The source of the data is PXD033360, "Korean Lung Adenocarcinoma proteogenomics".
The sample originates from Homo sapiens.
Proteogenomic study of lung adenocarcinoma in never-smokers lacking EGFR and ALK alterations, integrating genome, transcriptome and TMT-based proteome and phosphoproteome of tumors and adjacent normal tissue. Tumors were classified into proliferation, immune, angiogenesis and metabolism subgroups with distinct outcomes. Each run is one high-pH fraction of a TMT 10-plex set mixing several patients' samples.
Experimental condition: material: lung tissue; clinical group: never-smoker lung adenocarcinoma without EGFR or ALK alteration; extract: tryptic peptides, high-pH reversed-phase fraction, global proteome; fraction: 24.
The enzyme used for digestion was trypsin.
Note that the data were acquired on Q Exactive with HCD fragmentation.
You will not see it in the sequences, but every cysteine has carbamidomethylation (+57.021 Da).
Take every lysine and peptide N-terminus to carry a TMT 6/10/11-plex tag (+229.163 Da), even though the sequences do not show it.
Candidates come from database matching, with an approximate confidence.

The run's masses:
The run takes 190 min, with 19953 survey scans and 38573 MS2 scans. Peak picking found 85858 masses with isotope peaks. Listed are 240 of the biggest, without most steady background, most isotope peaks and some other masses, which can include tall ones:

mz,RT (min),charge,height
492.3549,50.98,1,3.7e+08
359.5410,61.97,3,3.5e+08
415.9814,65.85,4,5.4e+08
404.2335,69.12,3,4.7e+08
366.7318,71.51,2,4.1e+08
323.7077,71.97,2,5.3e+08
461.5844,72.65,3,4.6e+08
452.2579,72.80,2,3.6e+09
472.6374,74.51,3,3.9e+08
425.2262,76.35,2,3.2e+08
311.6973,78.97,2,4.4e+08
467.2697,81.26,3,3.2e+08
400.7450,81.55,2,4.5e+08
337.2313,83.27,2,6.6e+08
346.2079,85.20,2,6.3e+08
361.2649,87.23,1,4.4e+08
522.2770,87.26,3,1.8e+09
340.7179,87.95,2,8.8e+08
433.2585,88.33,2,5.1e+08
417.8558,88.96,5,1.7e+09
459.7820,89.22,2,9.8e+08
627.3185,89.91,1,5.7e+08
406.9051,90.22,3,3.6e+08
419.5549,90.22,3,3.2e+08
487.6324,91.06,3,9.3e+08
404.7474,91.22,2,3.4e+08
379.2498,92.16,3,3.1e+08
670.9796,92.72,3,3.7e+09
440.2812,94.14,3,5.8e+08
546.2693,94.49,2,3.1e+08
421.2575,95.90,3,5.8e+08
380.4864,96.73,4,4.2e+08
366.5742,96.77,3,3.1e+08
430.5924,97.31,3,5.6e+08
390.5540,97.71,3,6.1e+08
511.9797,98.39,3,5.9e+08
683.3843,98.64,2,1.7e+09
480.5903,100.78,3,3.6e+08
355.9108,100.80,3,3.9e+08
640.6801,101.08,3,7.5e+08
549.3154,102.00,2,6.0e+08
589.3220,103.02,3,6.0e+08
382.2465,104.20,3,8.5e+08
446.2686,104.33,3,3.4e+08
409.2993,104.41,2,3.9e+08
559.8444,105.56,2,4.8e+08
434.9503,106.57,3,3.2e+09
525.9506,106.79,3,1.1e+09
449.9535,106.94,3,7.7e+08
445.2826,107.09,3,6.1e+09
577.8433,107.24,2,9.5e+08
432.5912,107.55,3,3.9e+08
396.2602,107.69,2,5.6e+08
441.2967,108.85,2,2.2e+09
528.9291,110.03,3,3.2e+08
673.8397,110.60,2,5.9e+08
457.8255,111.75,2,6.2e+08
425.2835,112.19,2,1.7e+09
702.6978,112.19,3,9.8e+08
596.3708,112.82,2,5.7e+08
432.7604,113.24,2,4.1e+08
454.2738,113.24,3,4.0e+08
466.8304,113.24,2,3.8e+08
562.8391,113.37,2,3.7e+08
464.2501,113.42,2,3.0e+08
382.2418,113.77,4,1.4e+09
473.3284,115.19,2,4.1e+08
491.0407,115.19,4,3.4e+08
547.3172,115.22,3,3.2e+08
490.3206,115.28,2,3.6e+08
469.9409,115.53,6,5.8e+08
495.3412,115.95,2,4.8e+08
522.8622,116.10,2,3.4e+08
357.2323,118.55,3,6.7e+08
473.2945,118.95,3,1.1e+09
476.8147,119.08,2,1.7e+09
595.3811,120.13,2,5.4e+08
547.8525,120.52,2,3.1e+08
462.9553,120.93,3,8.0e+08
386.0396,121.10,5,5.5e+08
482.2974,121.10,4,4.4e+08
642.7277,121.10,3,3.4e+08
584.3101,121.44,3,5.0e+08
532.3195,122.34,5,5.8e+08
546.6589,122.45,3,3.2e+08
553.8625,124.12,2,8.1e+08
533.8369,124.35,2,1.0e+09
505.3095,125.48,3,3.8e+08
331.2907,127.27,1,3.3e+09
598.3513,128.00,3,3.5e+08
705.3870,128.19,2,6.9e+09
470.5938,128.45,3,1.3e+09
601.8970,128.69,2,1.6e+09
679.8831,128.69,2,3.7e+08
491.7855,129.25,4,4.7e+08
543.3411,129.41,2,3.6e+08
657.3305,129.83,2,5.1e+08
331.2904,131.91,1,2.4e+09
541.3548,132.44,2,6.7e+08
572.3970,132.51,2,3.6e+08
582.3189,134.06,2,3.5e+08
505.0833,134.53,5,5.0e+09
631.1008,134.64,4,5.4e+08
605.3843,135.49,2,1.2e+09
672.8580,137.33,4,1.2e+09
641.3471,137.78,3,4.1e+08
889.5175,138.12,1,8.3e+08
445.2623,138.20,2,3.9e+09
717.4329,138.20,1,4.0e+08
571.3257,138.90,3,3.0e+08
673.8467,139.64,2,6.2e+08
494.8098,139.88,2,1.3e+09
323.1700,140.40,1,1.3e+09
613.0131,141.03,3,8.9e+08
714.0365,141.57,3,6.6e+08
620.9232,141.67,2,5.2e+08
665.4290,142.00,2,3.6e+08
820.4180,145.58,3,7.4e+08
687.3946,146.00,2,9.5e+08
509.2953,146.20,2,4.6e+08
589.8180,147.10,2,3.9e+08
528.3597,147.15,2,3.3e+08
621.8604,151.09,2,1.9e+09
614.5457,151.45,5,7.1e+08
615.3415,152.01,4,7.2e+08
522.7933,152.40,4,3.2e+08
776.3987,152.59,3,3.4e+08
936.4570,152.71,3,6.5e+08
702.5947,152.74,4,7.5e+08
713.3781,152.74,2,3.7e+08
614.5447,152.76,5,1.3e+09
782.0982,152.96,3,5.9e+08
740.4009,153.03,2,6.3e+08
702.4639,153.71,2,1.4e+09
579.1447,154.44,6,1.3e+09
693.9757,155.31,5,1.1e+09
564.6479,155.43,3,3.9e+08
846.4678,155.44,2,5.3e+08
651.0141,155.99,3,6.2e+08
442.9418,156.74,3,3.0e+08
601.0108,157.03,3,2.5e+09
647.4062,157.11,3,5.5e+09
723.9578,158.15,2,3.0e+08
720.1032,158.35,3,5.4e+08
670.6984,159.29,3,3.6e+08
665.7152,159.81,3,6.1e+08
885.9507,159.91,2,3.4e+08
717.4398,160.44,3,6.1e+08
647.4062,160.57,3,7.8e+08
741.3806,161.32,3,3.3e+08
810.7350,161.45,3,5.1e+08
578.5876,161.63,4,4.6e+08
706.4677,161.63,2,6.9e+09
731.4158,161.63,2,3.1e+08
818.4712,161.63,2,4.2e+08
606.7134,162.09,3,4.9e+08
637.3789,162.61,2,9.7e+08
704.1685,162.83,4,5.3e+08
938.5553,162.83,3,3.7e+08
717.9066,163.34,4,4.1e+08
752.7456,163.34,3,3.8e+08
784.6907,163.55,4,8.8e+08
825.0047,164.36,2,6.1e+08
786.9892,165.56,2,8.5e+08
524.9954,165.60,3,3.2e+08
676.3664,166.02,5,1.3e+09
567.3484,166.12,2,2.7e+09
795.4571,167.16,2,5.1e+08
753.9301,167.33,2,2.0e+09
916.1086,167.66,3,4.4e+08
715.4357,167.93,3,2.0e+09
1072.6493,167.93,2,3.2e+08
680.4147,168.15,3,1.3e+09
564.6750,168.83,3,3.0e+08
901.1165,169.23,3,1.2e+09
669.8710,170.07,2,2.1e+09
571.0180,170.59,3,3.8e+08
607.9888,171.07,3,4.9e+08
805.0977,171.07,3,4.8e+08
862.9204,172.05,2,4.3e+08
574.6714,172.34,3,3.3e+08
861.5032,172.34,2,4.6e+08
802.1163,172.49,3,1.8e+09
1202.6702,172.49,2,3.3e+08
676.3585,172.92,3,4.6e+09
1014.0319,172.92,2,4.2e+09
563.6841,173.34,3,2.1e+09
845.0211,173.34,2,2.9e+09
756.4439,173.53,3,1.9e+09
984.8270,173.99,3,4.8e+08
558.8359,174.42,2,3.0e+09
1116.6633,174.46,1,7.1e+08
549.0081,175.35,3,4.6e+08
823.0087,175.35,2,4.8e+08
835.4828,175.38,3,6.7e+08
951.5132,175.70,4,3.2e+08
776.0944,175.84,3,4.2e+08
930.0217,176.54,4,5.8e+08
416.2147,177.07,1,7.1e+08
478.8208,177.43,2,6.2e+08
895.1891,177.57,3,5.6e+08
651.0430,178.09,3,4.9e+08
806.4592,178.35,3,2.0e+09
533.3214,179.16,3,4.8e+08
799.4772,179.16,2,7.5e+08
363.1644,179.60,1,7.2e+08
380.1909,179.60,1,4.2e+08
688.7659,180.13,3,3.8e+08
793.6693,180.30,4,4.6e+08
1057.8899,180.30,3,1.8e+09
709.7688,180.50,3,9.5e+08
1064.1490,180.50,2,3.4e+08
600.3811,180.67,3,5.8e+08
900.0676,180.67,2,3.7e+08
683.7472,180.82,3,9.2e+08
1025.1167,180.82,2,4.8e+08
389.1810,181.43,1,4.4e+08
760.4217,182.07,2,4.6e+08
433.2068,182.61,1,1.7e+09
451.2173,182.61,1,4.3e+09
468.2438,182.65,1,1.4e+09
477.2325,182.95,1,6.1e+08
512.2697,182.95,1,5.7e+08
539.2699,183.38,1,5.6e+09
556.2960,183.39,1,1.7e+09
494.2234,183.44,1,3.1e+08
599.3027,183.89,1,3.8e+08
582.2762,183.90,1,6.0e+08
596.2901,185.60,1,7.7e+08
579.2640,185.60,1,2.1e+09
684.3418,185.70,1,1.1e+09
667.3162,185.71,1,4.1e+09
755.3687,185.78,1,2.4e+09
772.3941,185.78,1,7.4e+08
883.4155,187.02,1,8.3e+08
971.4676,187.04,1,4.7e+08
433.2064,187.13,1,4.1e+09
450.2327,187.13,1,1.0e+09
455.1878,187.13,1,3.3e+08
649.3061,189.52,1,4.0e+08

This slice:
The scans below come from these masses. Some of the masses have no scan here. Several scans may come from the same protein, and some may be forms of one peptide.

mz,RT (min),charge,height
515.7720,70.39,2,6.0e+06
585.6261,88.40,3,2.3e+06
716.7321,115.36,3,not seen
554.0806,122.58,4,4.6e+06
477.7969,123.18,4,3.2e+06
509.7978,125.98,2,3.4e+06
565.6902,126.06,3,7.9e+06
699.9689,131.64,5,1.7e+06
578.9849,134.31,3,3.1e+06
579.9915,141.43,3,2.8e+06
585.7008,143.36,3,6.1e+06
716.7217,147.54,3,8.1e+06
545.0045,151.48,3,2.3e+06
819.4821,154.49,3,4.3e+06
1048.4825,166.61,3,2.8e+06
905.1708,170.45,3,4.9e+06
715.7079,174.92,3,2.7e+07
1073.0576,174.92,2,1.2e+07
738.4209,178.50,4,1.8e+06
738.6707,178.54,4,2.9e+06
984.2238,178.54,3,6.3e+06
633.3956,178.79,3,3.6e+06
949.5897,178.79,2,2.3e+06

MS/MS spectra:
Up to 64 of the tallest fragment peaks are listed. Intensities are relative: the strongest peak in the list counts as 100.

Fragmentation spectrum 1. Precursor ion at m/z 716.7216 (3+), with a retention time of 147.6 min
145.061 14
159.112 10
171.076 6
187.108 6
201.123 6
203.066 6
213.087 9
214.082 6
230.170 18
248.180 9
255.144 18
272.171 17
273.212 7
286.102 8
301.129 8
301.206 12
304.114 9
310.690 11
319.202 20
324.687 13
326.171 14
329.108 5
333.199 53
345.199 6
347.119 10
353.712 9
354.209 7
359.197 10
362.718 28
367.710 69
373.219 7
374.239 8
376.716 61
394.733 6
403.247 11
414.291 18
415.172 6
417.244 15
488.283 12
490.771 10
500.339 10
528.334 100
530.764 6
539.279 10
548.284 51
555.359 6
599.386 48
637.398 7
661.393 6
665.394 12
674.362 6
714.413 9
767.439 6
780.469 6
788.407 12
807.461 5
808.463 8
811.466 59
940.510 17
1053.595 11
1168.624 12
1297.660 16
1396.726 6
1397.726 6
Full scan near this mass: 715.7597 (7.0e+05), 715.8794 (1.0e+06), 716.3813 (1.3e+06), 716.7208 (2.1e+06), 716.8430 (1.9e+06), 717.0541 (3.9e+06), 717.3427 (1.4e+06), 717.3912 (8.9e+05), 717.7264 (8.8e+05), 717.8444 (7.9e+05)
Fragment ions: 272.171 is y_2 +PR, 373.219 is y_3 +T, 599.386 is y_5 +LL, 714.413 is y_6 +D, 811.466 is y_7 +P, 940.510 is y_8 +E, 1053.595 is y_9 +I, 1168.624 is y_10 +D, 1297.660 is y_11 +E, 1396.726 is y_12 +V, 301.206 is b_1 +A, 414.291 is b_2 +L, 528.334 is b_3 +N, 665.394 is b_4 +H, 333.199 is b_4(2+), 376.716 is b_5(2+) +S, 490.771 is b_7(2+) +VE, 548.284 is b_8(2+) +D, 255.144 is y_2-17, 324.687 is b_4-17(2+), 367.710 is b_5-18(2+), 417.244 is b_6-18(2+), 539.279 is b_8-18(2+), 273.212 is a_1, 500.339 is a_3, 637.398 is a_4, 159.112 is int(SV-28), 187.108 is int(SV), 213.087 is int(PD), 326.171 is int(PDL), 230.170 is cleaved tag, 1397.726 is y_12 M+1
Best hit: ALNHSVEDIEPDLLTPR (confidence 0.99)
Protein: Zinc finger CCCH domain-containing protein 7A (ZC3H7A, Q8IWR0)

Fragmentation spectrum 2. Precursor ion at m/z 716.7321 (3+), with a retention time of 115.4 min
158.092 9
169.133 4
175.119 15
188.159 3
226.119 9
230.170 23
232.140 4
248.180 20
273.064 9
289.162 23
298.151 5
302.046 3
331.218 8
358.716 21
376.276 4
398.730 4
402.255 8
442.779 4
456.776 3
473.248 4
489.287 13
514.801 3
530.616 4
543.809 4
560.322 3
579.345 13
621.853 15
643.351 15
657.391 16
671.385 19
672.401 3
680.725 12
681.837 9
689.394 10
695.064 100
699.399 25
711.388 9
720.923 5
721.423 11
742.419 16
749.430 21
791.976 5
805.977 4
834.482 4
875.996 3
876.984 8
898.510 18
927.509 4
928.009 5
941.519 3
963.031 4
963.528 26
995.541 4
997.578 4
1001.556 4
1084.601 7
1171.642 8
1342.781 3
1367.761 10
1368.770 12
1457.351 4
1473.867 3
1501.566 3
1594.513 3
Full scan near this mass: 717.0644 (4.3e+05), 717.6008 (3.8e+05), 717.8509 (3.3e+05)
Fragment ions: 175.119 is y_1 +R, 232.140 is y_2 +G, 331.218 is b_1 +T, 402.255 is b_2 +A, 489.287 is b_3 +S, 560.322 is b_4 +A, 358.716 is b_5(2+) +R, 456.776 is b_7(2+) +PV, 543.809 is b_9(2+) +SS, 621.853 is b_11(2+) +VG, 671.385 is b_12(2+) +V, 720.923 is b_13(2+) +V, 749.430 is b_14(2+) +G, 805.977 is b_15(2+) +L, 834.482 is b_16(2+) +G, 158.092 is y_1-17, 643.351 is y_7-64, 742.419 is y_8-64, 898.510 is y_10-64, 473.248 is y_10-17(2+), 997.578 is y_11-64, 1171.642 is y_13-64, 1367.761 is y_15-64, 699.399 is b_5-17, 398.730 is b_6-17(2+), 875.996 is b_17-18(2+), 695.064 is parent-64(3+), 230.170 is cleaved tag, 721.423 is b_13(2+) M+1, 1368.770 is y_15-64 M+1
Best hit: TASARPVSSVGVVGLGTM[Oxidation]GR via the M+1 peak (confidence 0.99)
Protein: Peroxisomal bifunctional enzyme (EHHADH, Q08426)

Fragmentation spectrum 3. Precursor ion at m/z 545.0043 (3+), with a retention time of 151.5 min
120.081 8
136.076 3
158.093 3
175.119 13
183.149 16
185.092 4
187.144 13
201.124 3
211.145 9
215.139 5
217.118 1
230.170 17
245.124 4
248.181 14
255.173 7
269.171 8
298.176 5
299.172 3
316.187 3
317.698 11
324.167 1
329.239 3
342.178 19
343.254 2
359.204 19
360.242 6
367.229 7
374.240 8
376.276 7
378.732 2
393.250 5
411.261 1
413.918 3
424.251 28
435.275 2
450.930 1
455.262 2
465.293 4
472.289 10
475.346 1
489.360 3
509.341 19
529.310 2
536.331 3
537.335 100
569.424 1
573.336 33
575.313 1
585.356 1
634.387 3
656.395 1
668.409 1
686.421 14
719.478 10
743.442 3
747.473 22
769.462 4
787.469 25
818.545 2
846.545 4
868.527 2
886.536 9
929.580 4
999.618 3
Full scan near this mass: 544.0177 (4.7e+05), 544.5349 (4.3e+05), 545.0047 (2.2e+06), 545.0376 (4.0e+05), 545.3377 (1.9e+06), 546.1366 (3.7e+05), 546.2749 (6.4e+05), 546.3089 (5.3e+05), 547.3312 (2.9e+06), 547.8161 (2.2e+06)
Fragment ions: 175.119 is y_1 +R, 359.204 is y_3 +PS, 472.289 is y_4 +L, 573.336 is y_5 +T, 686.421 is y_6 +L, 787.469 is y_7 +T, 886.536 is y_8 +V, 999.618 is y_9 +L, 367.229 is b_1 +H, 424.251 is b_2 +G, 537.335 is b_3 +L, 269.171 is b_3(2+), 634.387 is b_4 +P, 317.698 is b_4(2+), 747.473 is b_5 +L, 374.240 is b_5(2+), 846.545 is b_6 +V, 158.093 is y_1-17, 245.124 is y_2-17, 342.178 is y_3-17, 455.262 is y_4-17, 668.409 is y_6-18, 769.462 is y_7-18, 868.527 is y_8-18, 929.580 is b_7-18, 465.293 is b_7-18(2+), 509.341 is a_3, 719.478 is a_5, 818.545 is a_6, 183.149 is int(LP-28), 185.092 is int(PS), 187.144 is int(TL-28), 201.124 is int(VT), 211.145 is int(LP), 215.139 is int(TL), 298.176 is int(LPS), 316.187 is int(TLT), 411.261 is int(PLVT), 230.170 is cleaved tag
Best hit: HGLPLVTLTLPSR (confidence 0.99)
Protein: Calcium uniporter regulatory subunit MCUb, mitochondrial (MCUB, Q9NWR8)

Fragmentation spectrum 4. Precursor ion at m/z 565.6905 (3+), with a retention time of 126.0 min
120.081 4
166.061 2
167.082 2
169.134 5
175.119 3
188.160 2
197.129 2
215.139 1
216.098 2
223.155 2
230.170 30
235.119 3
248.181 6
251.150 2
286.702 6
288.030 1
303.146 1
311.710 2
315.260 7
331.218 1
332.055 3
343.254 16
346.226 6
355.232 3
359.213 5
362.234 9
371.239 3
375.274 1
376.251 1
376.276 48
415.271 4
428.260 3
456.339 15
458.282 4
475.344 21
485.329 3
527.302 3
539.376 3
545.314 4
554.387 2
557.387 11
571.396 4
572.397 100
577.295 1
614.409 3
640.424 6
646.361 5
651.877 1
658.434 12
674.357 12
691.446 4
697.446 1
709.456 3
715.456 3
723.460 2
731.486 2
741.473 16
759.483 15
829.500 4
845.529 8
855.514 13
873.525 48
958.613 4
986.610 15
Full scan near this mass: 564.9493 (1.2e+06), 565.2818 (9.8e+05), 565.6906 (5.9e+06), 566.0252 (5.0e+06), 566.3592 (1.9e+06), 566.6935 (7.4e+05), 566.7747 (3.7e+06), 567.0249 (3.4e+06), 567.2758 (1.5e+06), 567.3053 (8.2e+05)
Fragment ions: 376.276 is y_1 +K, 475.344 is y_2 +V, 572.397 is y_3 +P, 286.702 is y_3(2+), 709.456 is y_4 +H, 355.232 is y_4(2+), 343.254 is b_1 +I, 456.339 is b_2 +I, 557.387 is b_3 +T, 658.434 is b_4 +T, 759.483 is b_5 +T, 873.525 is b_6 +N, 986.610 is b_7 +L, 554.387 is y_3-18, 691.446 is y_4-18, 539.376 is b_3-18, 640.424 is b_4-18, 741.473 is b_5-18, 855.514 is b_6-18, 315.260 is a_1, 731.486 is a_5, 845.529 is a_6, 958.613 is a_7, 169.134 is int(PV-28), 197.129 is int(PV), 215.139 is int(IT), 216.098 is int(TN), 223.155 is int(LH-28), 235.119 is int(HP), 251.150 is int(LH), 230.170 is cleaved tag
Best hit: IITTTNLHPVK (confidence 0.99)
Protein: Ankyrin repeat and MYND domain-containing protein 2 (ANKMY2, Q8IV38)

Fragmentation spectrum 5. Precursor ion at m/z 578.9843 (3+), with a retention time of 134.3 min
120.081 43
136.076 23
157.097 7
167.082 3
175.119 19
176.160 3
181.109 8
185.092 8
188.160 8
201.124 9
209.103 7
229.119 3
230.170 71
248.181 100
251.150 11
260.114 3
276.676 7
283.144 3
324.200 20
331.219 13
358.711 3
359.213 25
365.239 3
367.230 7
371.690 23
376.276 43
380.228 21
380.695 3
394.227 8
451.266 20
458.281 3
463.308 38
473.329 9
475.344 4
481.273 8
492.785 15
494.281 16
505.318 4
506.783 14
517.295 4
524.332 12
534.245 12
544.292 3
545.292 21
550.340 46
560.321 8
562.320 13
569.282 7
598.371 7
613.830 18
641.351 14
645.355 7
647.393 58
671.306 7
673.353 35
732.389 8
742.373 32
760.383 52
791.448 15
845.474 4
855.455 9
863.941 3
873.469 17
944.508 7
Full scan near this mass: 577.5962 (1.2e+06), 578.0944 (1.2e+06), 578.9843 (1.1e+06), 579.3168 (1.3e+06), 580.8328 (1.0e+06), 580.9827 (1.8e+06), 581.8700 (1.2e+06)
Fragment ions: 376.276 is y_1 +K, 463.308 is y_2 +S, 550.340 is y_3 +S, 647.393 is y_4 +P, 324.200 is y_4(2+), 791.448 is y_6 +GS, 359.213 is b_1 +E, 545.292 is b_2 +W, 673.353 is b_3 +Q, 760.383 is b_4 +S, 873.469 is b_5 +L, 944.508 is b_6 +A, 358.711 is y_5-18(2+), 742.373 is b_4-18, 855.455 is b_5-18, 331.219 is a_1, 517.295 is a_2, 645.355 is a_3, 732.389 is a_4, 845.474 is a_5, 157.097 is int(SP-28), 167.082 is int(SP-18), 185.092 is int(SP), 201.124 is int(SL), 230.170 is cleaved tag
Best hit: EWQSLAGSPSSK (confidence 0.99)
Protein: Peroxisomal bifunctional enzyme (EHHADH, Q08426)

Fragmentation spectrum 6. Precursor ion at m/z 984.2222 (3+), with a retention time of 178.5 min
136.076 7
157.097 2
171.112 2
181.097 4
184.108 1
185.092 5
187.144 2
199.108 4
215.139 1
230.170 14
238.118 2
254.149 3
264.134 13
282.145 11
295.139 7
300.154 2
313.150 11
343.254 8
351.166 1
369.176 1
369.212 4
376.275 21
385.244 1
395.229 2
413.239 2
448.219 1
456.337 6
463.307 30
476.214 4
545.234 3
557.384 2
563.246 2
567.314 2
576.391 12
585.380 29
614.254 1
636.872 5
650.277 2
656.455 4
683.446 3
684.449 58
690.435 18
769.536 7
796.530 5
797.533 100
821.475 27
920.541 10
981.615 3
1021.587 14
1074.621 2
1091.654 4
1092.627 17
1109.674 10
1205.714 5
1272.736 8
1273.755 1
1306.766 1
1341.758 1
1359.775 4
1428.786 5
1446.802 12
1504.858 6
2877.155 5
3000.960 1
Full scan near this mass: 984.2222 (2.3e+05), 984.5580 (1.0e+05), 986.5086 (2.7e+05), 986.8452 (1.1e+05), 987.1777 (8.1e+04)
Fragment ions: 376.275 is y_1 +K, 463.307 is y_2 +S, 576.391 is y_3 +L, 690.435 is y_4 +N, 821.475 is y_5 +M, 920.541 is y_6 +V, 1021.587 is y_7 +T, 1092.627 is y_8 +A, 1205.714 is y_9 +I, 1306.766 is y_10 +T, 1504.858 is y_12 +PT, 343.254 is b_1 +L, 456.337 is b_2 +L, 585.380 is b_3 +E, 684.449 is b_4 +V, 797.533 is b_5 +I, 981.615 is b_7 +PS, 1109.674 is b_8 +Q, 1272.736 is b_9 +Y, 1359.775 is b_10 +S, 1446.802 is b_11 +S, 1074.621 is y_8-18, 1341.758 is b_10-18, 1428.786 is b_11-18, 557.384 is a_3, 656.455 is a_4, 769.536 is a_5, 157.097 is int(PS-28), 171.112 is int(PT-28), 181.097 is int(PT-18), 185.092 is int(PS), 187.144 is int(TI-28), 199.108 is int(PT), 215.139 is int(TI), 282.145 is int(PTT-18), 295.139 is int(PSQ-18), 300.154 is int(PTT), 313.150 is int(PSQ), 385.244 is int(IATV), 413.239 is int(PTTI), 476.214 is int(PSQY), 563.246 is int(PSQYS), 650.277 is int(PSQYSS), 136.076 is imm Y, 230.170 is cleaved tag
Best hit: LLEVIPSQYSSPTTIATVMNLSK (confidence 0.99)
Protein: Peroxisomal bifunctional enzyme (EHHADH, Q08426)

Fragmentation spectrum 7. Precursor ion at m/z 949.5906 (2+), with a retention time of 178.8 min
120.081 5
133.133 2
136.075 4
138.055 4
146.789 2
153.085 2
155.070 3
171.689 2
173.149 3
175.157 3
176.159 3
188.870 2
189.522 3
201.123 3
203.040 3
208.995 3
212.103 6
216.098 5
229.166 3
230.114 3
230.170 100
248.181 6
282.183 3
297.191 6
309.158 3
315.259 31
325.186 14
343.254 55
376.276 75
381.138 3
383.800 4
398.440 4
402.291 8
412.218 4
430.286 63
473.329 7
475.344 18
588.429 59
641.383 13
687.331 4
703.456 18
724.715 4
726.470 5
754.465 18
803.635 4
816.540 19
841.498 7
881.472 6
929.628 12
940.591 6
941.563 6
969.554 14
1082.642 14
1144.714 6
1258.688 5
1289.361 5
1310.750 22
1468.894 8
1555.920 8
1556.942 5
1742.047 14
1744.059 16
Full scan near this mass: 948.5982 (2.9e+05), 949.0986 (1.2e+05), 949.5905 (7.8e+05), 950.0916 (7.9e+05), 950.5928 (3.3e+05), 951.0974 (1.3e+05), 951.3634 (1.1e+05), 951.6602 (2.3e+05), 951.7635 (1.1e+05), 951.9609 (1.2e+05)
Fragment ions: 376.276 is y_1 +K, 475.344 is y_2 +V, 588.429 is y_3 +L, 703.456 is y_4 +D, 816.540 is y_5 +L, 929.628 is y_6 +I, 1144.714 is y_8 +SQ, 1468.894 is y_12, 1555.920 is y_13 +S, 343.254 is b_1 +I, 430.286 is b_2 +S, 641.383 is b_5 +PGG, 754.465 is b_6 +I, 841.498 is b_7 +S, 969.554 is b_8 +Q, 1082.642 is b_9 +I, 1310.750 is b_11 +LD, 315.259 is a_1, 402.291 is a_2, 726.470 is a_6, 941.563 is a_8, 940.591 is parent-18(2+), 201.123 is int(IS), 212.103 is int(PGG), 216.098 is int(SQ), 325.186 is int(PGGI), 412.218 is int(PGGIS), 230.170 is cleaved tag
Best hit: ISPGGISQILDLVK (confidence 0.99)
Protein: DNA primase large subunit (PRIM2, P49643)

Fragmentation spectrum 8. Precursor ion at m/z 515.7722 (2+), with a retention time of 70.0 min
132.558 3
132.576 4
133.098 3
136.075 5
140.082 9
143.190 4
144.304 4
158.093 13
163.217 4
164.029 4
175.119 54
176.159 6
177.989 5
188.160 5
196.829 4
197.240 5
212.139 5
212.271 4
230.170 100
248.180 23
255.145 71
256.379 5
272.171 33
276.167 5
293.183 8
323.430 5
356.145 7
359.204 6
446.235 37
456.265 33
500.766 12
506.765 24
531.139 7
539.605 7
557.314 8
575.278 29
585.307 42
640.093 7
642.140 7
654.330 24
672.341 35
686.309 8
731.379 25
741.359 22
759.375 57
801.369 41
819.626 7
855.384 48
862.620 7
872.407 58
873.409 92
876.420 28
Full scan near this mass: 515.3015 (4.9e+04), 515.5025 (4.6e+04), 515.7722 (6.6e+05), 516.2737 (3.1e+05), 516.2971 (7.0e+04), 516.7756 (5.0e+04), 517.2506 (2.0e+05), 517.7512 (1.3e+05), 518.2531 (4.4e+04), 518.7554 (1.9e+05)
Fragment ions: 175.119 is y_1 +R, 272.171 is y_2 +P, 359.204 is y_3 +S, 446.235 is y_4 +S, 575.278 is y_5 +E, 456.265 is b_2 +PE, 585.307 is b_3 +E, 672.341 is b_4 +S, 759.375 is b_5 +S, 158.093 is y_1-17, 255.145 is y_2-17, 686.309 is y_6-18, 654.330 is b_4-18, 741.359 is b_5-18, 557.314 is a_3, 731.379 is a_5, 506.765 is parent-18(2+), 230.170 is cleaved tag
Best hit: PEESSPR (confidence 0.98)
Protein: Monoglyceride lipase (MGLL, Q99685)

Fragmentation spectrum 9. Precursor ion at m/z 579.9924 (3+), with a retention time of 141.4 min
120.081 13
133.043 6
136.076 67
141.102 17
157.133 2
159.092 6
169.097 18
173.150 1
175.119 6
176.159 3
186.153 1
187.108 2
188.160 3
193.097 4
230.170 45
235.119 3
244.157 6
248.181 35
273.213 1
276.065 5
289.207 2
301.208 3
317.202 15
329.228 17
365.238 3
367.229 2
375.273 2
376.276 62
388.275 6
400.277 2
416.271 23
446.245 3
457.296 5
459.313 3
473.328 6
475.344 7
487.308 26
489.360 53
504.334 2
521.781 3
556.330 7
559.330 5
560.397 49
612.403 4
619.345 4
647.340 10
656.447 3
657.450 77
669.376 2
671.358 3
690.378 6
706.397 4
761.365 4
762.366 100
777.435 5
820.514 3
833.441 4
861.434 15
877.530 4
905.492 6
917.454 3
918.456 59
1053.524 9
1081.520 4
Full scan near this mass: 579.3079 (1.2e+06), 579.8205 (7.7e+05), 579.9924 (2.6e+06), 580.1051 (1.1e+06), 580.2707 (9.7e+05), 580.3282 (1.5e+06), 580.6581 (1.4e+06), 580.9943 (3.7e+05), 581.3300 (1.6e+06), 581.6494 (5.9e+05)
Fragment ions: 376.276 is y_1 +K, 489.360 is y_2 +L, 560.397 is y_3 +A, 657.450 is y_4 +P, 329.228 is y_4(2+), 820.514 is y_5 +Y, 877.530 is y_6 +G, 317.202 is b_1 +S, 416.271 is b_2 +V, 487.308 is b_3 +A, 647.340 is b_4 +C, 762.366 is b_5 +D, 861.434 is b_6 +V, 918.456 is b_7 +G, 1081.520 is b_8 +Y, 289.207 is a_1, 388.275 is a_2, 459.313 is a_3, 619.345 is a_4, 833.441 is a_6, 1053.524 is a_8, 141.102 is int(PA-28), 169.097 is int(PA), 276.065 is int(CD), 133.043 is imm C(cam), 136.076 is imm Y, 230.170 is cleaved tag
Best hit: SVACDVGYPALK (confidence 0.99)
Protein: Integrin alpha-2 (ITGA2, P17301)

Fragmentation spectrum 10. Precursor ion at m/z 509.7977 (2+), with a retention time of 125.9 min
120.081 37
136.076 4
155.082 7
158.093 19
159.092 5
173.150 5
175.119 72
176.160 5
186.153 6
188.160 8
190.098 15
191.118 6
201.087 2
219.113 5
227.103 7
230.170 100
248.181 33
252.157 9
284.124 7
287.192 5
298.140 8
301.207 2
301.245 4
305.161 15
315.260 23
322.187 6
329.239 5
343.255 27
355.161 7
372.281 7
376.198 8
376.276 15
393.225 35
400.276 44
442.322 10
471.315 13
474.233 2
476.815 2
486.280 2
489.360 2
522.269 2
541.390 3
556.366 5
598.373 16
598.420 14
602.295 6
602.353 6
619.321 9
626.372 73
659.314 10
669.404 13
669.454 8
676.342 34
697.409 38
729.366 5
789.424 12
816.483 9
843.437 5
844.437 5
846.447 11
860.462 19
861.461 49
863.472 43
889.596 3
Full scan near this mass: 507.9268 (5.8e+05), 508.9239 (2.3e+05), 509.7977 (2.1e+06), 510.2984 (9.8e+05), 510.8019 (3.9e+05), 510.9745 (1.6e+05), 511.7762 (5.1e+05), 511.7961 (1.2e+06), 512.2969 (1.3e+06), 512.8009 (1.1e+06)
Fragment ions: 175.119 is y_1 +R, 322.187 is y_2 +F, 393.225 is y_3 +A, 522.269 is y_4 +E, 619.321 is y_5 +P, 676.342 is y_6 +G, 343.255 is b_1 +L, 400.276 is b_2 +G, 626.372 is b_4 +PE, 697.409 is b_5 +A, 158.093 is y_1-17, 305.161 is y_2-17, 376.198 is y_3-17, 602.295 is y_5-17, 659.314 is y_6-17, 315.260 is a_1, 372.281 is a_2, 598.373 is a_4, 155.082 is int(GP), 191.118 is int(AF-28), 201.087 is int(EA), 219.113 is int(AF), 227.103 is int(PE), 284.124 is int(GPE), 298.140 is int(PEA), 355.161 is int(GPEA), 120.081 is imm F, 230.170 is cleaved tag
Best hit: LGPEAFR (confidence 0.99)
Protein: Mannosyl-oligosaccharide 1,2-alpha-mannosidase IA (MAN1A1, P33908)

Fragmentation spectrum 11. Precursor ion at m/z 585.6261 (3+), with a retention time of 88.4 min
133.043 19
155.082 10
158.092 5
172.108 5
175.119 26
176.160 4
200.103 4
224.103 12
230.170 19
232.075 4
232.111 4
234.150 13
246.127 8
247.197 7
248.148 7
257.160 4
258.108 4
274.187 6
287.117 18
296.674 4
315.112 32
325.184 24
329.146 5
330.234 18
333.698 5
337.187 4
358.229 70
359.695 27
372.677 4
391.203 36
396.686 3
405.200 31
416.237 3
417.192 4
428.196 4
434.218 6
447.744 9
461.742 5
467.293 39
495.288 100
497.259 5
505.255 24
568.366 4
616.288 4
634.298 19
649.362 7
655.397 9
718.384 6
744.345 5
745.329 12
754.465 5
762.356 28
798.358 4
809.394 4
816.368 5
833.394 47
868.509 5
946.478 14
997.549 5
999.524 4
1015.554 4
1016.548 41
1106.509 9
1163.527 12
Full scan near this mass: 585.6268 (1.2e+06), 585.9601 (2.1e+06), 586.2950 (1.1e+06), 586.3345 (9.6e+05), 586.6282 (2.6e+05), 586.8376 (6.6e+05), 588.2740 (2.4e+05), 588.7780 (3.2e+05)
Fragment ions: 175.119 is y_1 +R, 274.187 is y_2 +V, 434.218 is y_3 +C, 505.255 is y_4 +A, 634.298 is y_5 +E, 762.356 is y_6 +Q, 833.394 is y_7 +A, 946.478 is y_8 +L, 1106.509 is y_9 +C, 1163.527 is y_10 +G, 358.229 is b_1 +Q, 495.288 is b_2 +H, 248.148 is b_2(2+), 296.674 is b_3(2+) +P, 649.362 is b_4 +G, 325.184 is b_4(2+), 809.394 is b_5 +C, 405.200 is b_5(2+), 461.742 is b_6(2+) +L, 497.259 is b_7(2+) +A, 158.092 is y_1-17, 257.160 is y_2-17, 417.192 is y_3-17, 616.288 is y_5-18, 744.345 is y_6-18, 745.329 is y_6-17, 372.677 is y_6-18(2+), 816.368 is y_7-17, 396.686 is b_5-17(2+), 330.234 is a_1, 467.293 is a_2, 155.082 is int(PG), 172.108 is int(AQ-28), 200.103 is int(AQ), 232.075 is int(AC), 258.108 is int(QE), 315.112 is int(PGC), 329.146 is int(AQE), 428.196 is int(PGCL), 133.043 is imm C(cam), 230.170 is cleaved tag
Best hit: QHPGCLAQEACVR (confidence 0.99)
Protein: Peroxisomal bifunctional enzyme (EHHADH, Q08426)

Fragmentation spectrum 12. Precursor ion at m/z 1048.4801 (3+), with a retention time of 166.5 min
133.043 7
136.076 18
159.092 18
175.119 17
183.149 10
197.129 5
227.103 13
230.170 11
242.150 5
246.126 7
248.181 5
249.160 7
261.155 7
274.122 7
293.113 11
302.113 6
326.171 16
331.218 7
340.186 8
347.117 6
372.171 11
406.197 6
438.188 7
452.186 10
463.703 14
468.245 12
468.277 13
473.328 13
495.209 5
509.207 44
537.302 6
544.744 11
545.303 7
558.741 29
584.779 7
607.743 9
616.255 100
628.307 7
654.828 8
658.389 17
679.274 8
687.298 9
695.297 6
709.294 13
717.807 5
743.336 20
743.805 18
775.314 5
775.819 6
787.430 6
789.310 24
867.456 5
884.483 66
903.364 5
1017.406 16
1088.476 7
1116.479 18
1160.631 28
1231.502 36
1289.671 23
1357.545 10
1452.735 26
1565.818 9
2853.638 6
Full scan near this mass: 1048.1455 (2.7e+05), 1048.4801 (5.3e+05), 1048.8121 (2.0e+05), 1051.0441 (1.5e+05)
Fragment ions: 175.119 is y_1 +R, 545.303 is y_4 +QIE, 658.389 is y_5 +L, 787.430 is y_6 +E, 884.483 is y_7 +P, 1160.631 is y_9 +IY, 1289.671 is y_10 +E, 1452.735 is y_11 +Y, 1565.818 is y_12 +L, 331.218 is b_1 +T, 468.277 is b_2 +H, 628.307 is b_3 +C, 743.336 is b_4 +D, 372.171 is b_4(2+), 903.364 is b_5 +C, 452.186 is b_5(2+), 1017.406 is b_6 +N, 509.207 is b_6(2+), 1116.479 is b_7 +V, 558.741 is b_7(2+), 1231.502 is b_8 +D, 616.255 is b_8(2+), 709.294 is b_9(2+) +W, 789.310 is b_10(2+) +C, 867.456 is y_7-17, 607.743 is b_8-17(2+), 1088.476 is a_7, 227.103 is int(PE), 242.150 is int(LQ), 246.126 is int(CL-28), 274.122 is int(CL), 293.113 is int(YE), 302.113 is int(DW), 340.186 is int(PEL), 347.117 is int(WC), 406.197 is int(LYE), 468.245 is int(PELQ), 133.043 is imm C(cam), 136.076 is imm Y, 159.092 is imm W, 230.170 is cleaved tag
Best hit: THCDCNVDWCLYEIYPELQIER via the M+1 peak (confidence 0.99)
Protein: Amyloid beta A4 precursor protein-binding family B member 1-interacting protein (APBB1IP, Q7Z5R6)

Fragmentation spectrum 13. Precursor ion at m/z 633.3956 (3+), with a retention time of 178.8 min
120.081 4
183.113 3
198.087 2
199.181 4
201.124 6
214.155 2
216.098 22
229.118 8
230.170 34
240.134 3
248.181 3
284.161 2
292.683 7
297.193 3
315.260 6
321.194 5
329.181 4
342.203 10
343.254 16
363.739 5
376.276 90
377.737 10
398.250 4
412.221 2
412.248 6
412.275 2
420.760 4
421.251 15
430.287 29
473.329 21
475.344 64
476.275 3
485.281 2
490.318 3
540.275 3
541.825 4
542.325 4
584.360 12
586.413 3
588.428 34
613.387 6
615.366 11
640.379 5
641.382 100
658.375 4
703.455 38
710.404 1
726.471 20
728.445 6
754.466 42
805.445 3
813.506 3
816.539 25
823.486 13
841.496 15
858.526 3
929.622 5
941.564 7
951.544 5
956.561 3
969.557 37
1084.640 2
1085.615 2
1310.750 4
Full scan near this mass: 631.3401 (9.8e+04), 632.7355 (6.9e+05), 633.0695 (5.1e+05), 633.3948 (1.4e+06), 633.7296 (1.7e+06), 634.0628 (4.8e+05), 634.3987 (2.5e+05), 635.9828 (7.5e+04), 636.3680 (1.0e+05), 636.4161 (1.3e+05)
Same neutral mass as scan 7, in a different charge state and at about the same time. Shared peaks include that scan's b_8, b_11, y_1, y_2, y_3, y_4, y_5 and y_6.
Fragment ions: 376.276 is y_1 +K, 475.344 is y_2 +V, 588.428 is y_3 +L, 703.455 is y_4 +D, 816.539 is y_5 +L, 929.622 is y_6 +I, 343.254 is b_1 +I, 430.287 is b_2 +S, 584.360 is b_4 +PG, 641.382 is b_5 +G, 754.466 is b_6 +I, 841.496 is b_7 +S, 969.557 is b_8 +Q, 1310.750 is b_11 +ILD, 412.275 is b_2-18, 823.486 is b_7-18, 951.544 is b_8-18, 315.260 is a_1, 613.387 is a_5, 726.471 is a_6, 813.506 is a_7, 941.564 is a_8, 183.113 is int(IS-18), 198.087 is int(SQ-18), 201.124 is int(IS), 216.098 is int(SQ), 229.118 is int(LD), 329.181 is int(ISQ), 342.203 is int(ILD), 412.221 is int(PGGIS), 540.275 is int(PGGISQ), 230.170 is cleaved tag
Best hit: ISPGGISQILDLVK (confidence 0.99)
Protein: DNA primase large subunit (PRIM2, P49643)

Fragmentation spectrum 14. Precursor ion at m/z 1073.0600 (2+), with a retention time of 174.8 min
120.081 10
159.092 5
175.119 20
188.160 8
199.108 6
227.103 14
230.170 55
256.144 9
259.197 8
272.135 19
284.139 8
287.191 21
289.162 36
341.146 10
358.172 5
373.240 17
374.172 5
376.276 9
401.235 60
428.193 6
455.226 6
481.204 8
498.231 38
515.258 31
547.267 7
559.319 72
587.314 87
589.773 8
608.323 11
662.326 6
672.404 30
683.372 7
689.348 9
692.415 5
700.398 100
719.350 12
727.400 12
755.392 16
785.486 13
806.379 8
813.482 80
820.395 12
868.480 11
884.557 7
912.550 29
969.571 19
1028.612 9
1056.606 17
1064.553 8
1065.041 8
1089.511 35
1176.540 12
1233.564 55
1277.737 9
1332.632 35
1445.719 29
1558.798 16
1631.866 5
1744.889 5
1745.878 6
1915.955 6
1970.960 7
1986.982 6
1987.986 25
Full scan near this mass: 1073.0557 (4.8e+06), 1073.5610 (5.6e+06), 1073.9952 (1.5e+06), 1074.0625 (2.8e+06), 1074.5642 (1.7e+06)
Fragment ions: 175.119 is y_1 +R, 289.162 is y_2 +N, 515.258 is y_4 +PE, 662.326 is y_5 +F, 719.350 is y_6 +G, 806.379 is y_7 +S, 1089.511 is y_9 +PW, 1176.540 is y_10 +S, 1233.564 is y_11 +G, 1332.632 is y_12 +V, 1445.719 is y_13 +L, 1558.798 is y_14 +L, 1744.889 is y_15 +W, 287.191 is b_1 +G, 401.235 is b_2 +N, 587.314 is b_3 +W, 700.398 is b_4 +L, 813.482 is b_5 +L, 912.550 is b_6 +V, 969.571 is b_7 +G, 1056.606 is b_8 +S, 272.135 is y_2-17, 498.231 is y_4-17, 683.372 is b_4-17, 259.197 is a_1, 373.240 is a_2, 559.319 is a_3, 672.404 is a_4, 785.486 is a_5, 884.557 is a_6, 1028.612 is a_8, 1064.553 is parent-17(2+), 199.108 is int(PE-28), 227.103 is int(PE), 256.144 is int(PW-28), 284.139 is int(PW), 341.146 is int(PEN), 374.172 is int(FPE), 428.193 is int(GSPW), 120.081 is imm F, 159.092 is imm W, 230.170 is cleaved tag, 1745.878 is y_15 M+1
Best hit: GNWLLVGSPWSGFPENR (confidence 0.99)
Protein: Integrin alpha-2 (ITGA2, P17301)

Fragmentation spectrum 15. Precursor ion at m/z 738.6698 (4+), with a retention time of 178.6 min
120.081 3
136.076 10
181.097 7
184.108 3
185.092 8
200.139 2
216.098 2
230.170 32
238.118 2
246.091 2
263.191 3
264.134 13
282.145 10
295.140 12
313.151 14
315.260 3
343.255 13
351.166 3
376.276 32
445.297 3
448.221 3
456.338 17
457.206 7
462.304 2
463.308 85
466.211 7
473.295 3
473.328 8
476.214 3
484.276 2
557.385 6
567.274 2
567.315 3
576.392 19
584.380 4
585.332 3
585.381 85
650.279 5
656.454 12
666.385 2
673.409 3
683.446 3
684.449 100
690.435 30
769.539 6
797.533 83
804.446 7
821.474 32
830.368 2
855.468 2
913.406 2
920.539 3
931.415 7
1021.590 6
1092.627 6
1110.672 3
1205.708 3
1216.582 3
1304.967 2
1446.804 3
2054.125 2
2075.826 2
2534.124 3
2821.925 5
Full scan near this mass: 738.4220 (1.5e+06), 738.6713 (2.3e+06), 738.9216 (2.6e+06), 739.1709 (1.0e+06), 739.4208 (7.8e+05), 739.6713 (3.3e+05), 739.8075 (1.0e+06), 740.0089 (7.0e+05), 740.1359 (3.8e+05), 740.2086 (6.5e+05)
Fragment ions: 376.276 is y_1 +K, 463.308 is y_2 +S, 576.392 is y_3 +L, 690.435 is y_4 +N, 821.474 is y_5 +M, 920.539 is y_6 +V, 1021.590 is y_7 +T, 1092.627 is y_8 +A, 1205.708 is y_9 +I, 343.255 is b_1 +L, 456.338 is b_2 +L, 585.381 is b_3 +E, 684.449 is b_4 +V, 797.533 is b_5 +I, 1446.804 is b_11, 445.297 is y_2-18, 673.409 is y_4-17, 804.446 is y_5-17, 315.260 is a_1, 557.385 is a_3, 656.454 is a_4, 769.539 is a_5, 185.092 is int(PS), 216.098 is int(SQ), 246.091 is int(MN), 295.140 is int(PSQ-18), 313.151 is int(PSQ), 476.214 is int(PSQY), 484.276 is int(PTTIA), 650.279 is int(PSQYSS), 136.076 is imm Y, 230.170 is cleaved tag
Best hit: LLEVIPSQYSSPTTIATVMNLSK via the M+1 peak (confidence 0.98)
Protein: Peroxisomal bifunctional enzyme (EHHADH, Q08426)

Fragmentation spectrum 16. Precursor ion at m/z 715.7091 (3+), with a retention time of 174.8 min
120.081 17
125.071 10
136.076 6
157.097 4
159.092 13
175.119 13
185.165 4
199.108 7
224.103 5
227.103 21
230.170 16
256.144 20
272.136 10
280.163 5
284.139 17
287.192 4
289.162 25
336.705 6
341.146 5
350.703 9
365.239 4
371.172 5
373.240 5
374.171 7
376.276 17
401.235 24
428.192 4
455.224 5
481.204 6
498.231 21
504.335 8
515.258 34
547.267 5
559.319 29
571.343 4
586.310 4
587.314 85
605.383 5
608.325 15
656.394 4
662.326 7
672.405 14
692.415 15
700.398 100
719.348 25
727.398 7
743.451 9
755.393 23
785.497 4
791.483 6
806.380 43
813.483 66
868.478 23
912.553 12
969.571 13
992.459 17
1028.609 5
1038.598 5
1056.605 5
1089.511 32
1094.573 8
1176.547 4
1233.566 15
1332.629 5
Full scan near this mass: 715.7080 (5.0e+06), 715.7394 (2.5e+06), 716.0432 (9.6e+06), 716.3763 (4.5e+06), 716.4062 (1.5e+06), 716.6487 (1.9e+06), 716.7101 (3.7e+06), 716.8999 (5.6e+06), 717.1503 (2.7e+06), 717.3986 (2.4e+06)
Same neutral mass as scan 14, in a different charge state and at about the same time. Recurring here: scan 14's y_4, y_5, y_6, y_7, y_9, y_10, y_11 and y_12.
Fragment ions: 175.119 is y_1 +R, 289.162 is y_2 +N, 515.258 is y_4 +PE, 662.326 is y_5 +F, 719.348 is y_6 +G, 806.380 is y_7 +S, 992.459 is y_8 +W, 1089.511 is y_9 +P, 1176.547 is y_10 +S, 1233.566 is y_11 +G, 1332.629 is y_12 +V, 287.192 is b_1 +G, 401.235 is b_2 +N, 587.314 is b_3 +W, 700.398 is b_4 +L, 813.483 is b_5 +L, 912.553 is b_6 +V, 969.571 is b_7 +G, 1056.605 is b_8 +S, 272.136 is y_2-17, 498.231 is y_4-17, 1038.598 is b_8-18, 373.240 is a_2, 559.319 is a_3, 672.405 is a_4, 1028.609 is a_8, 157.097 is int(VG), 199.108 is int(PE-28), 227.103 is int(PE), 256.144 is int(PW-28), 284.139 is int(PW), 341.146 is int(PEN), 371.172 is int(SPW), 374.171 is int(FPE), 428.192 is int(GSPW), 120.081 is imm F, 159.092 is imm W, 230.170 is cleaved tag
Best hit: GNWLLVGSPWSGFPENR (confidence 0.99)
Protein: Integrin alpha-2 (ITGA2, P17301)

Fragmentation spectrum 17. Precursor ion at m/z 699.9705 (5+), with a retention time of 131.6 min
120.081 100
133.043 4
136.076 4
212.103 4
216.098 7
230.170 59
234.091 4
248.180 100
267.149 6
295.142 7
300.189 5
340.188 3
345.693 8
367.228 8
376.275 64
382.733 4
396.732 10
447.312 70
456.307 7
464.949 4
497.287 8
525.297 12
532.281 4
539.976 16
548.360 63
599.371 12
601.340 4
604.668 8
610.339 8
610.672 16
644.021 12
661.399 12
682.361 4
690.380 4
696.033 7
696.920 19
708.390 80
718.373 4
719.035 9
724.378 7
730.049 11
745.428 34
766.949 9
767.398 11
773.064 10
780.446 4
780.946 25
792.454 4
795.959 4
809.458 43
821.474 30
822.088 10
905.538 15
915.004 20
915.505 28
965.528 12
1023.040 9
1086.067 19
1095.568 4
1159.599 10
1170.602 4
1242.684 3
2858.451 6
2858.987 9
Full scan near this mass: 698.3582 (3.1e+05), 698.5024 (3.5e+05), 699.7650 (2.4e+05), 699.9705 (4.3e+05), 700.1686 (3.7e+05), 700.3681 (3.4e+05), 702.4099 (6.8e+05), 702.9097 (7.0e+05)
Fragment ions: nothing assigned
Best hit: no reliable match

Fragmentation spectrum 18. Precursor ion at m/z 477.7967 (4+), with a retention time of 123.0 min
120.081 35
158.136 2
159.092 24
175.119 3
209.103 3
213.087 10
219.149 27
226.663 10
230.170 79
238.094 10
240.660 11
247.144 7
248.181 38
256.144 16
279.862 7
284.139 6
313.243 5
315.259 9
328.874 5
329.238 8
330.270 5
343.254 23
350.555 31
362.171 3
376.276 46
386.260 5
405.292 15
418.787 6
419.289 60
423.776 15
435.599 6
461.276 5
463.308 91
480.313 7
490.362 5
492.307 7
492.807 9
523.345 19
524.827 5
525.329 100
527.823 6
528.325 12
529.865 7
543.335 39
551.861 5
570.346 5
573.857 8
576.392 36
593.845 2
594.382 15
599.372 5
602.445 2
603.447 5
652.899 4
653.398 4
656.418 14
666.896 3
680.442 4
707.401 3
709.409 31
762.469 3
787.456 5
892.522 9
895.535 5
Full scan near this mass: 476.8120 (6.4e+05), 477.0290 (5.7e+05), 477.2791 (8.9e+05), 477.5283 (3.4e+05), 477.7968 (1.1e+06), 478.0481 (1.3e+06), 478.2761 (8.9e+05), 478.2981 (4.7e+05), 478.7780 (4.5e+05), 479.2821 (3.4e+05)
Fragment ions: 376.276 is y_1 +K, 463.308 is y_2 +S, 576.392 is y_3 +L, 762.469 is y_4 +W, 343.254 is b_1 +I, 480.313 is b_2 +H, 240.660 is b_2(2+), 419.289 is b_3(2+) +K, 279.862 is b_3(3+), 525.329 is b_5(2+) +PD, 350.555 is b_5(3+), 573.857 is b_6(2+) +P, 666.896 is b_7(2+) +W, 315.259 is a_1, 213.087 is int(PD), 256.144 is int(PW-28), 284.139 is int(PW), 570.346 is int(KPD), 707.401 is int(HKPD), 159.092 is imm W, 230.170 is cleaved tag
Best hit: IHKPDPWLSK (confidence 0.99)
Protein: Peroxisomal bifunctional enzyme (EHHADH, Q08426)

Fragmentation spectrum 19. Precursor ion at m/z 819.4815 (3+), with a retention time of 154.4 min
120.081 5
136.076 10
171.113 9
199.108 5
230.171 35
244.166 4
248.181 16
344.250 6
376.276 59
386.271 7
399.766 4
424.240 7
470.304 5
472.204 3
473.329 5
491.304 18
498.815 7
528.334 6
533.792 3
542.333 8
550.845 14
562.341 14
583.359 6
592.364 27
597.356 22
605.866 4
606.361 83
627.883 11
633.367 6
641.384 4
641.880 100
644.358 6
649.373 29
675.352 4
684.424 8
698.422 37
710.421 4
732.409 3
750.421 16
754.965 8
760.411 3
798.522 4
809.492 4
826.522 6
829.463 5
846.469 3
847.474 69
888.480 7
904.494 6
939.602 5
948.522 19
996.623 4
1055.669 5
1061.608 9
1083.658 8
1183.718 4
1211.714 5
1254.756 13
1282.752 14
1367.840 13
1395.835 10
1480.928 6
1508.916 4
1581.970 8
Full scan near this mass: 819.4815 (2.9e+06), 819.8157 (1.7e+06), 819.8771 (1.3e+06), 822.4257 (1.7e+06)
Fragment ions: 376.276 is y_1 +K, 491.304 is y_2 +D, 562.341 is y_3 +A, 649.373 is y_4 +S, 750.421 is y_5 +T, 847.474 is y_6 +P, 424.240 is y_6(2+), 948.522 is y_7 +T, 1061.608 is y_8 +L, 386.271 is b_1 +R, 826.522 is b_5, 939.602 is b_6 +L, 470.304 is b_6(2+), 996.623 is b_7 +G, 498.815 is b_7(2+), 1083.658 is b_8 +S, 542.333 is b_8(2+), 1211.714 is b_9 +Q, 606.361 is b_9(2+), 1282.752 is b_10 +A, 641.880 is b_10(2+), 1395.835 is b_11 +L, 698.422 is b_11(2+), 1508.916 is b_12 +L, 754.965 is b_12(2+), 732.409 is y_5-18, 829.463 is y_6-18, 710.421 is b_4-17, 809.492 is b_5-17, 597.356 is b_9-18(2+), 633.367 is b_10-17(2+), 798.522 is a_5, 1183.718 is a_9, 1254.756 is a_10, 1367.840 is a_11, 1480.928 is a_12, 171.113 is int(LG), 199.108 is int(TP), 472.204 is int(PTSAD), 230.171 is cleaved tag
Best hit: RPLMVLGSQALLTPTSADK (confidence 0.99)
Protein: 2-hydroxyacyl-CoA lyase 2 (ILVBL, A1L0T0)

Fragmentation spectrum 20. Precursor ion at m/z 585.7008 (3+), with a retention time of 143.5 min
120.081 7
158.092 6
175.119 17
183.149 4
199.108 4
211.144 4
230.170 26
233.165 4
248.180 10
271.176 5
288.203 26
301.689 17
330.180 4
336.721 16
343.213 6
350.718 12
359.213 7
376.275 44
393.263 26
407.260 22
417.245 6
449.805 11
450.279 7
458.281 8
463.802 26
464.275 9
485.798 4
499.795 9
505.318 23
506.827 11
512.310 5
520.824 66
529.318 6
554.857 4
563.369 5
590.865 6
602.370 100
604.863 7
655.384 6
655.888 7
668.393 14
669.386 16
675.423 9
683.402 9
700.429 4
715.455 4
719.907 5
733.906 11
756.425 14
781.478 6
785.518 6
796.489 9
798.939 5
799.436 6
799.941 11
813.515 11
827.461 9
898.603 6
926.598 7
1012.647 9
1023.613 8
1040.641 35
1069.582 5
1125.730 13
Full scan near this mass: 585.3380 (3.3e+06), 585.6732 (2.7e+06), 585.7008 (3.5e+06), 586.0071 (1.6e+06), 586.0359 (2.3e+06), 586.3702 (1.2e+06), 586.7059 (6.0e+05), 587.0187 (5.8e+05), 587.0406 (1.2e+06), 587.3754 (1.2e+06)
Fragment ions: 376.275 is y_1 +K, 505.318 is y_2 +E, 602.370 is y_3 +P, 301.689 is y_3(2+), 715.455 is y_4 +I, 700.429 is b_4, 350.718 is b_4(2+), 813.515 is b_5 +L, 407.260 is b_5(2+), 926.598 is b_6 +L, 463.802 is b_6(2+), 1040.641 is b_7 +N, 520.824 is b_7(2+), 683.402 is b_4-17, 796.489 is b_5-17, 1023.613 is b_7-17, 512.310 is b_7-17(2+), 785.518 is a_5, 898.603 is a_6, 1012.647 is a_7, 183.149 is int(IP-28), 211.144 is int(IP), 230.170 is cleaved tag
Best hit: RLNSLLNIPEK (confidence 0.99)
Protein: C1GALT1-specific chaperone 1 (C1GALT1C1, Q96EU7)
Likely co-fragmented peptide: EVARLEAPLEELR (3+), giving 175.119 is y_1, 288.203 is y_2, 417.245 is y_3, 458.281 is b_2, 529.318 is b_3, 756.425 is y_6, 827.461 is y_7, 1069.582 is y_9

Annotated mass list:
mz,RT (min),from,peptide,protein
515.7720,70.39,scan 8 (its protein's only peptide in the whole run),PEESSPR,MGLL (rests on one peptide)
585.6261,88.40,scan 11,QHPGCLAQEACVR,EHHADH
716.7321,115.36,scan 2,TASARPVSSVGVVGLGTM[Oxidation]GR via the M+1 peak,EHHADH
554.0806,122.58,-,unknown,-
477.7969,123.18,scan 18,IHKPDPWLSK,EHHADH
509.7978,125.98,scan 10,LGPEAFR,MAN1A1
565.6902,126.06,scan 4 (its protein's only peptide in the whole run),IITTTNLHPVK,ANKMY2 (rests on one peptide)
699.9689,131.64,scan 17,unknown,-
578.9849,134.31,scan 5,EWQSLAGSPSSK,EHHADH
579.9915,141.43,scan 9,SVACDVGYPALK,ITGA2
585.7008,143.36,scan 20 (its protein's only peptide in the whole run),RLNSLLNIPEK,C1GALT1C1 (rests on one peptide)
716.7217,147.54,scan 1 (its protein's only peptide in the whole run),ALNHSVEDIEPDLLTPR,ZC3H7A (rests on one peptide)
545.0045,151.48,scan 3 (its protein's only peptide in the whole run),HGLPLVTLTLPSR,MCUB (rests on one peptide)
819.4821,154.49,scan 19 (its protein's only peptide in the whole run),RPLMVLGSQALLTPTSADK,ILVBL (rests on one peptide)
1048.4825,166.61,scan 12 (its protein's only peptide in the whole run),THCDCNVDWCLYEIYPELQIER via the M+1 peak,APBB1IP (rests on one peptide)
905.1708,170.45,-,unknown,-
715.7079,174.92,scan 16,GNWLLVGSPWSGFPENR,ITGA2
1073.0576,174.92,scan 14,GNWLLVGSPWSGFPENR,ITGA2
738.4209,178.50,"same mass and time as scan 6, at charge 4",LLEVIPSQYSSPTTIATVMNLSK,EHHADH
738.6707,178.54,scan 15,LLEVIPSQYSSPTTIATVMNLSK via the M+1 peak,EHHADH
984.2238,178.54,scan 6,LLEVIPSQYSSPTTIATVMNLSK,EHHADH
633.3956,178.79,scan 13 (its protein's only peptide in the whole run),ISPGGISQILDLVK,PRIM2 (rests on one peptide)
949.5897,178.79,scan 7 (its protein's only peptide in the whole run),ISPGGISQILDLVK,PRIM2 (rests on one peptide)

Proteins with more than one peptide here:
- Scans 2, 5, 6, 11, 15 and 18: 5 peptides of Peroxisomal bifunctional enzyme (EHHADH, Q08426). These scans cover residues 223-235, 291-310, 442-464, 589-598 and 711-722 of its 723 residues.
- Scans 9, 14 and 16: 2 peptides of Integrin alpha-2 (ITGA2, P17301). These scans cover residues 60-76 and 873-884 of its 1181 residues.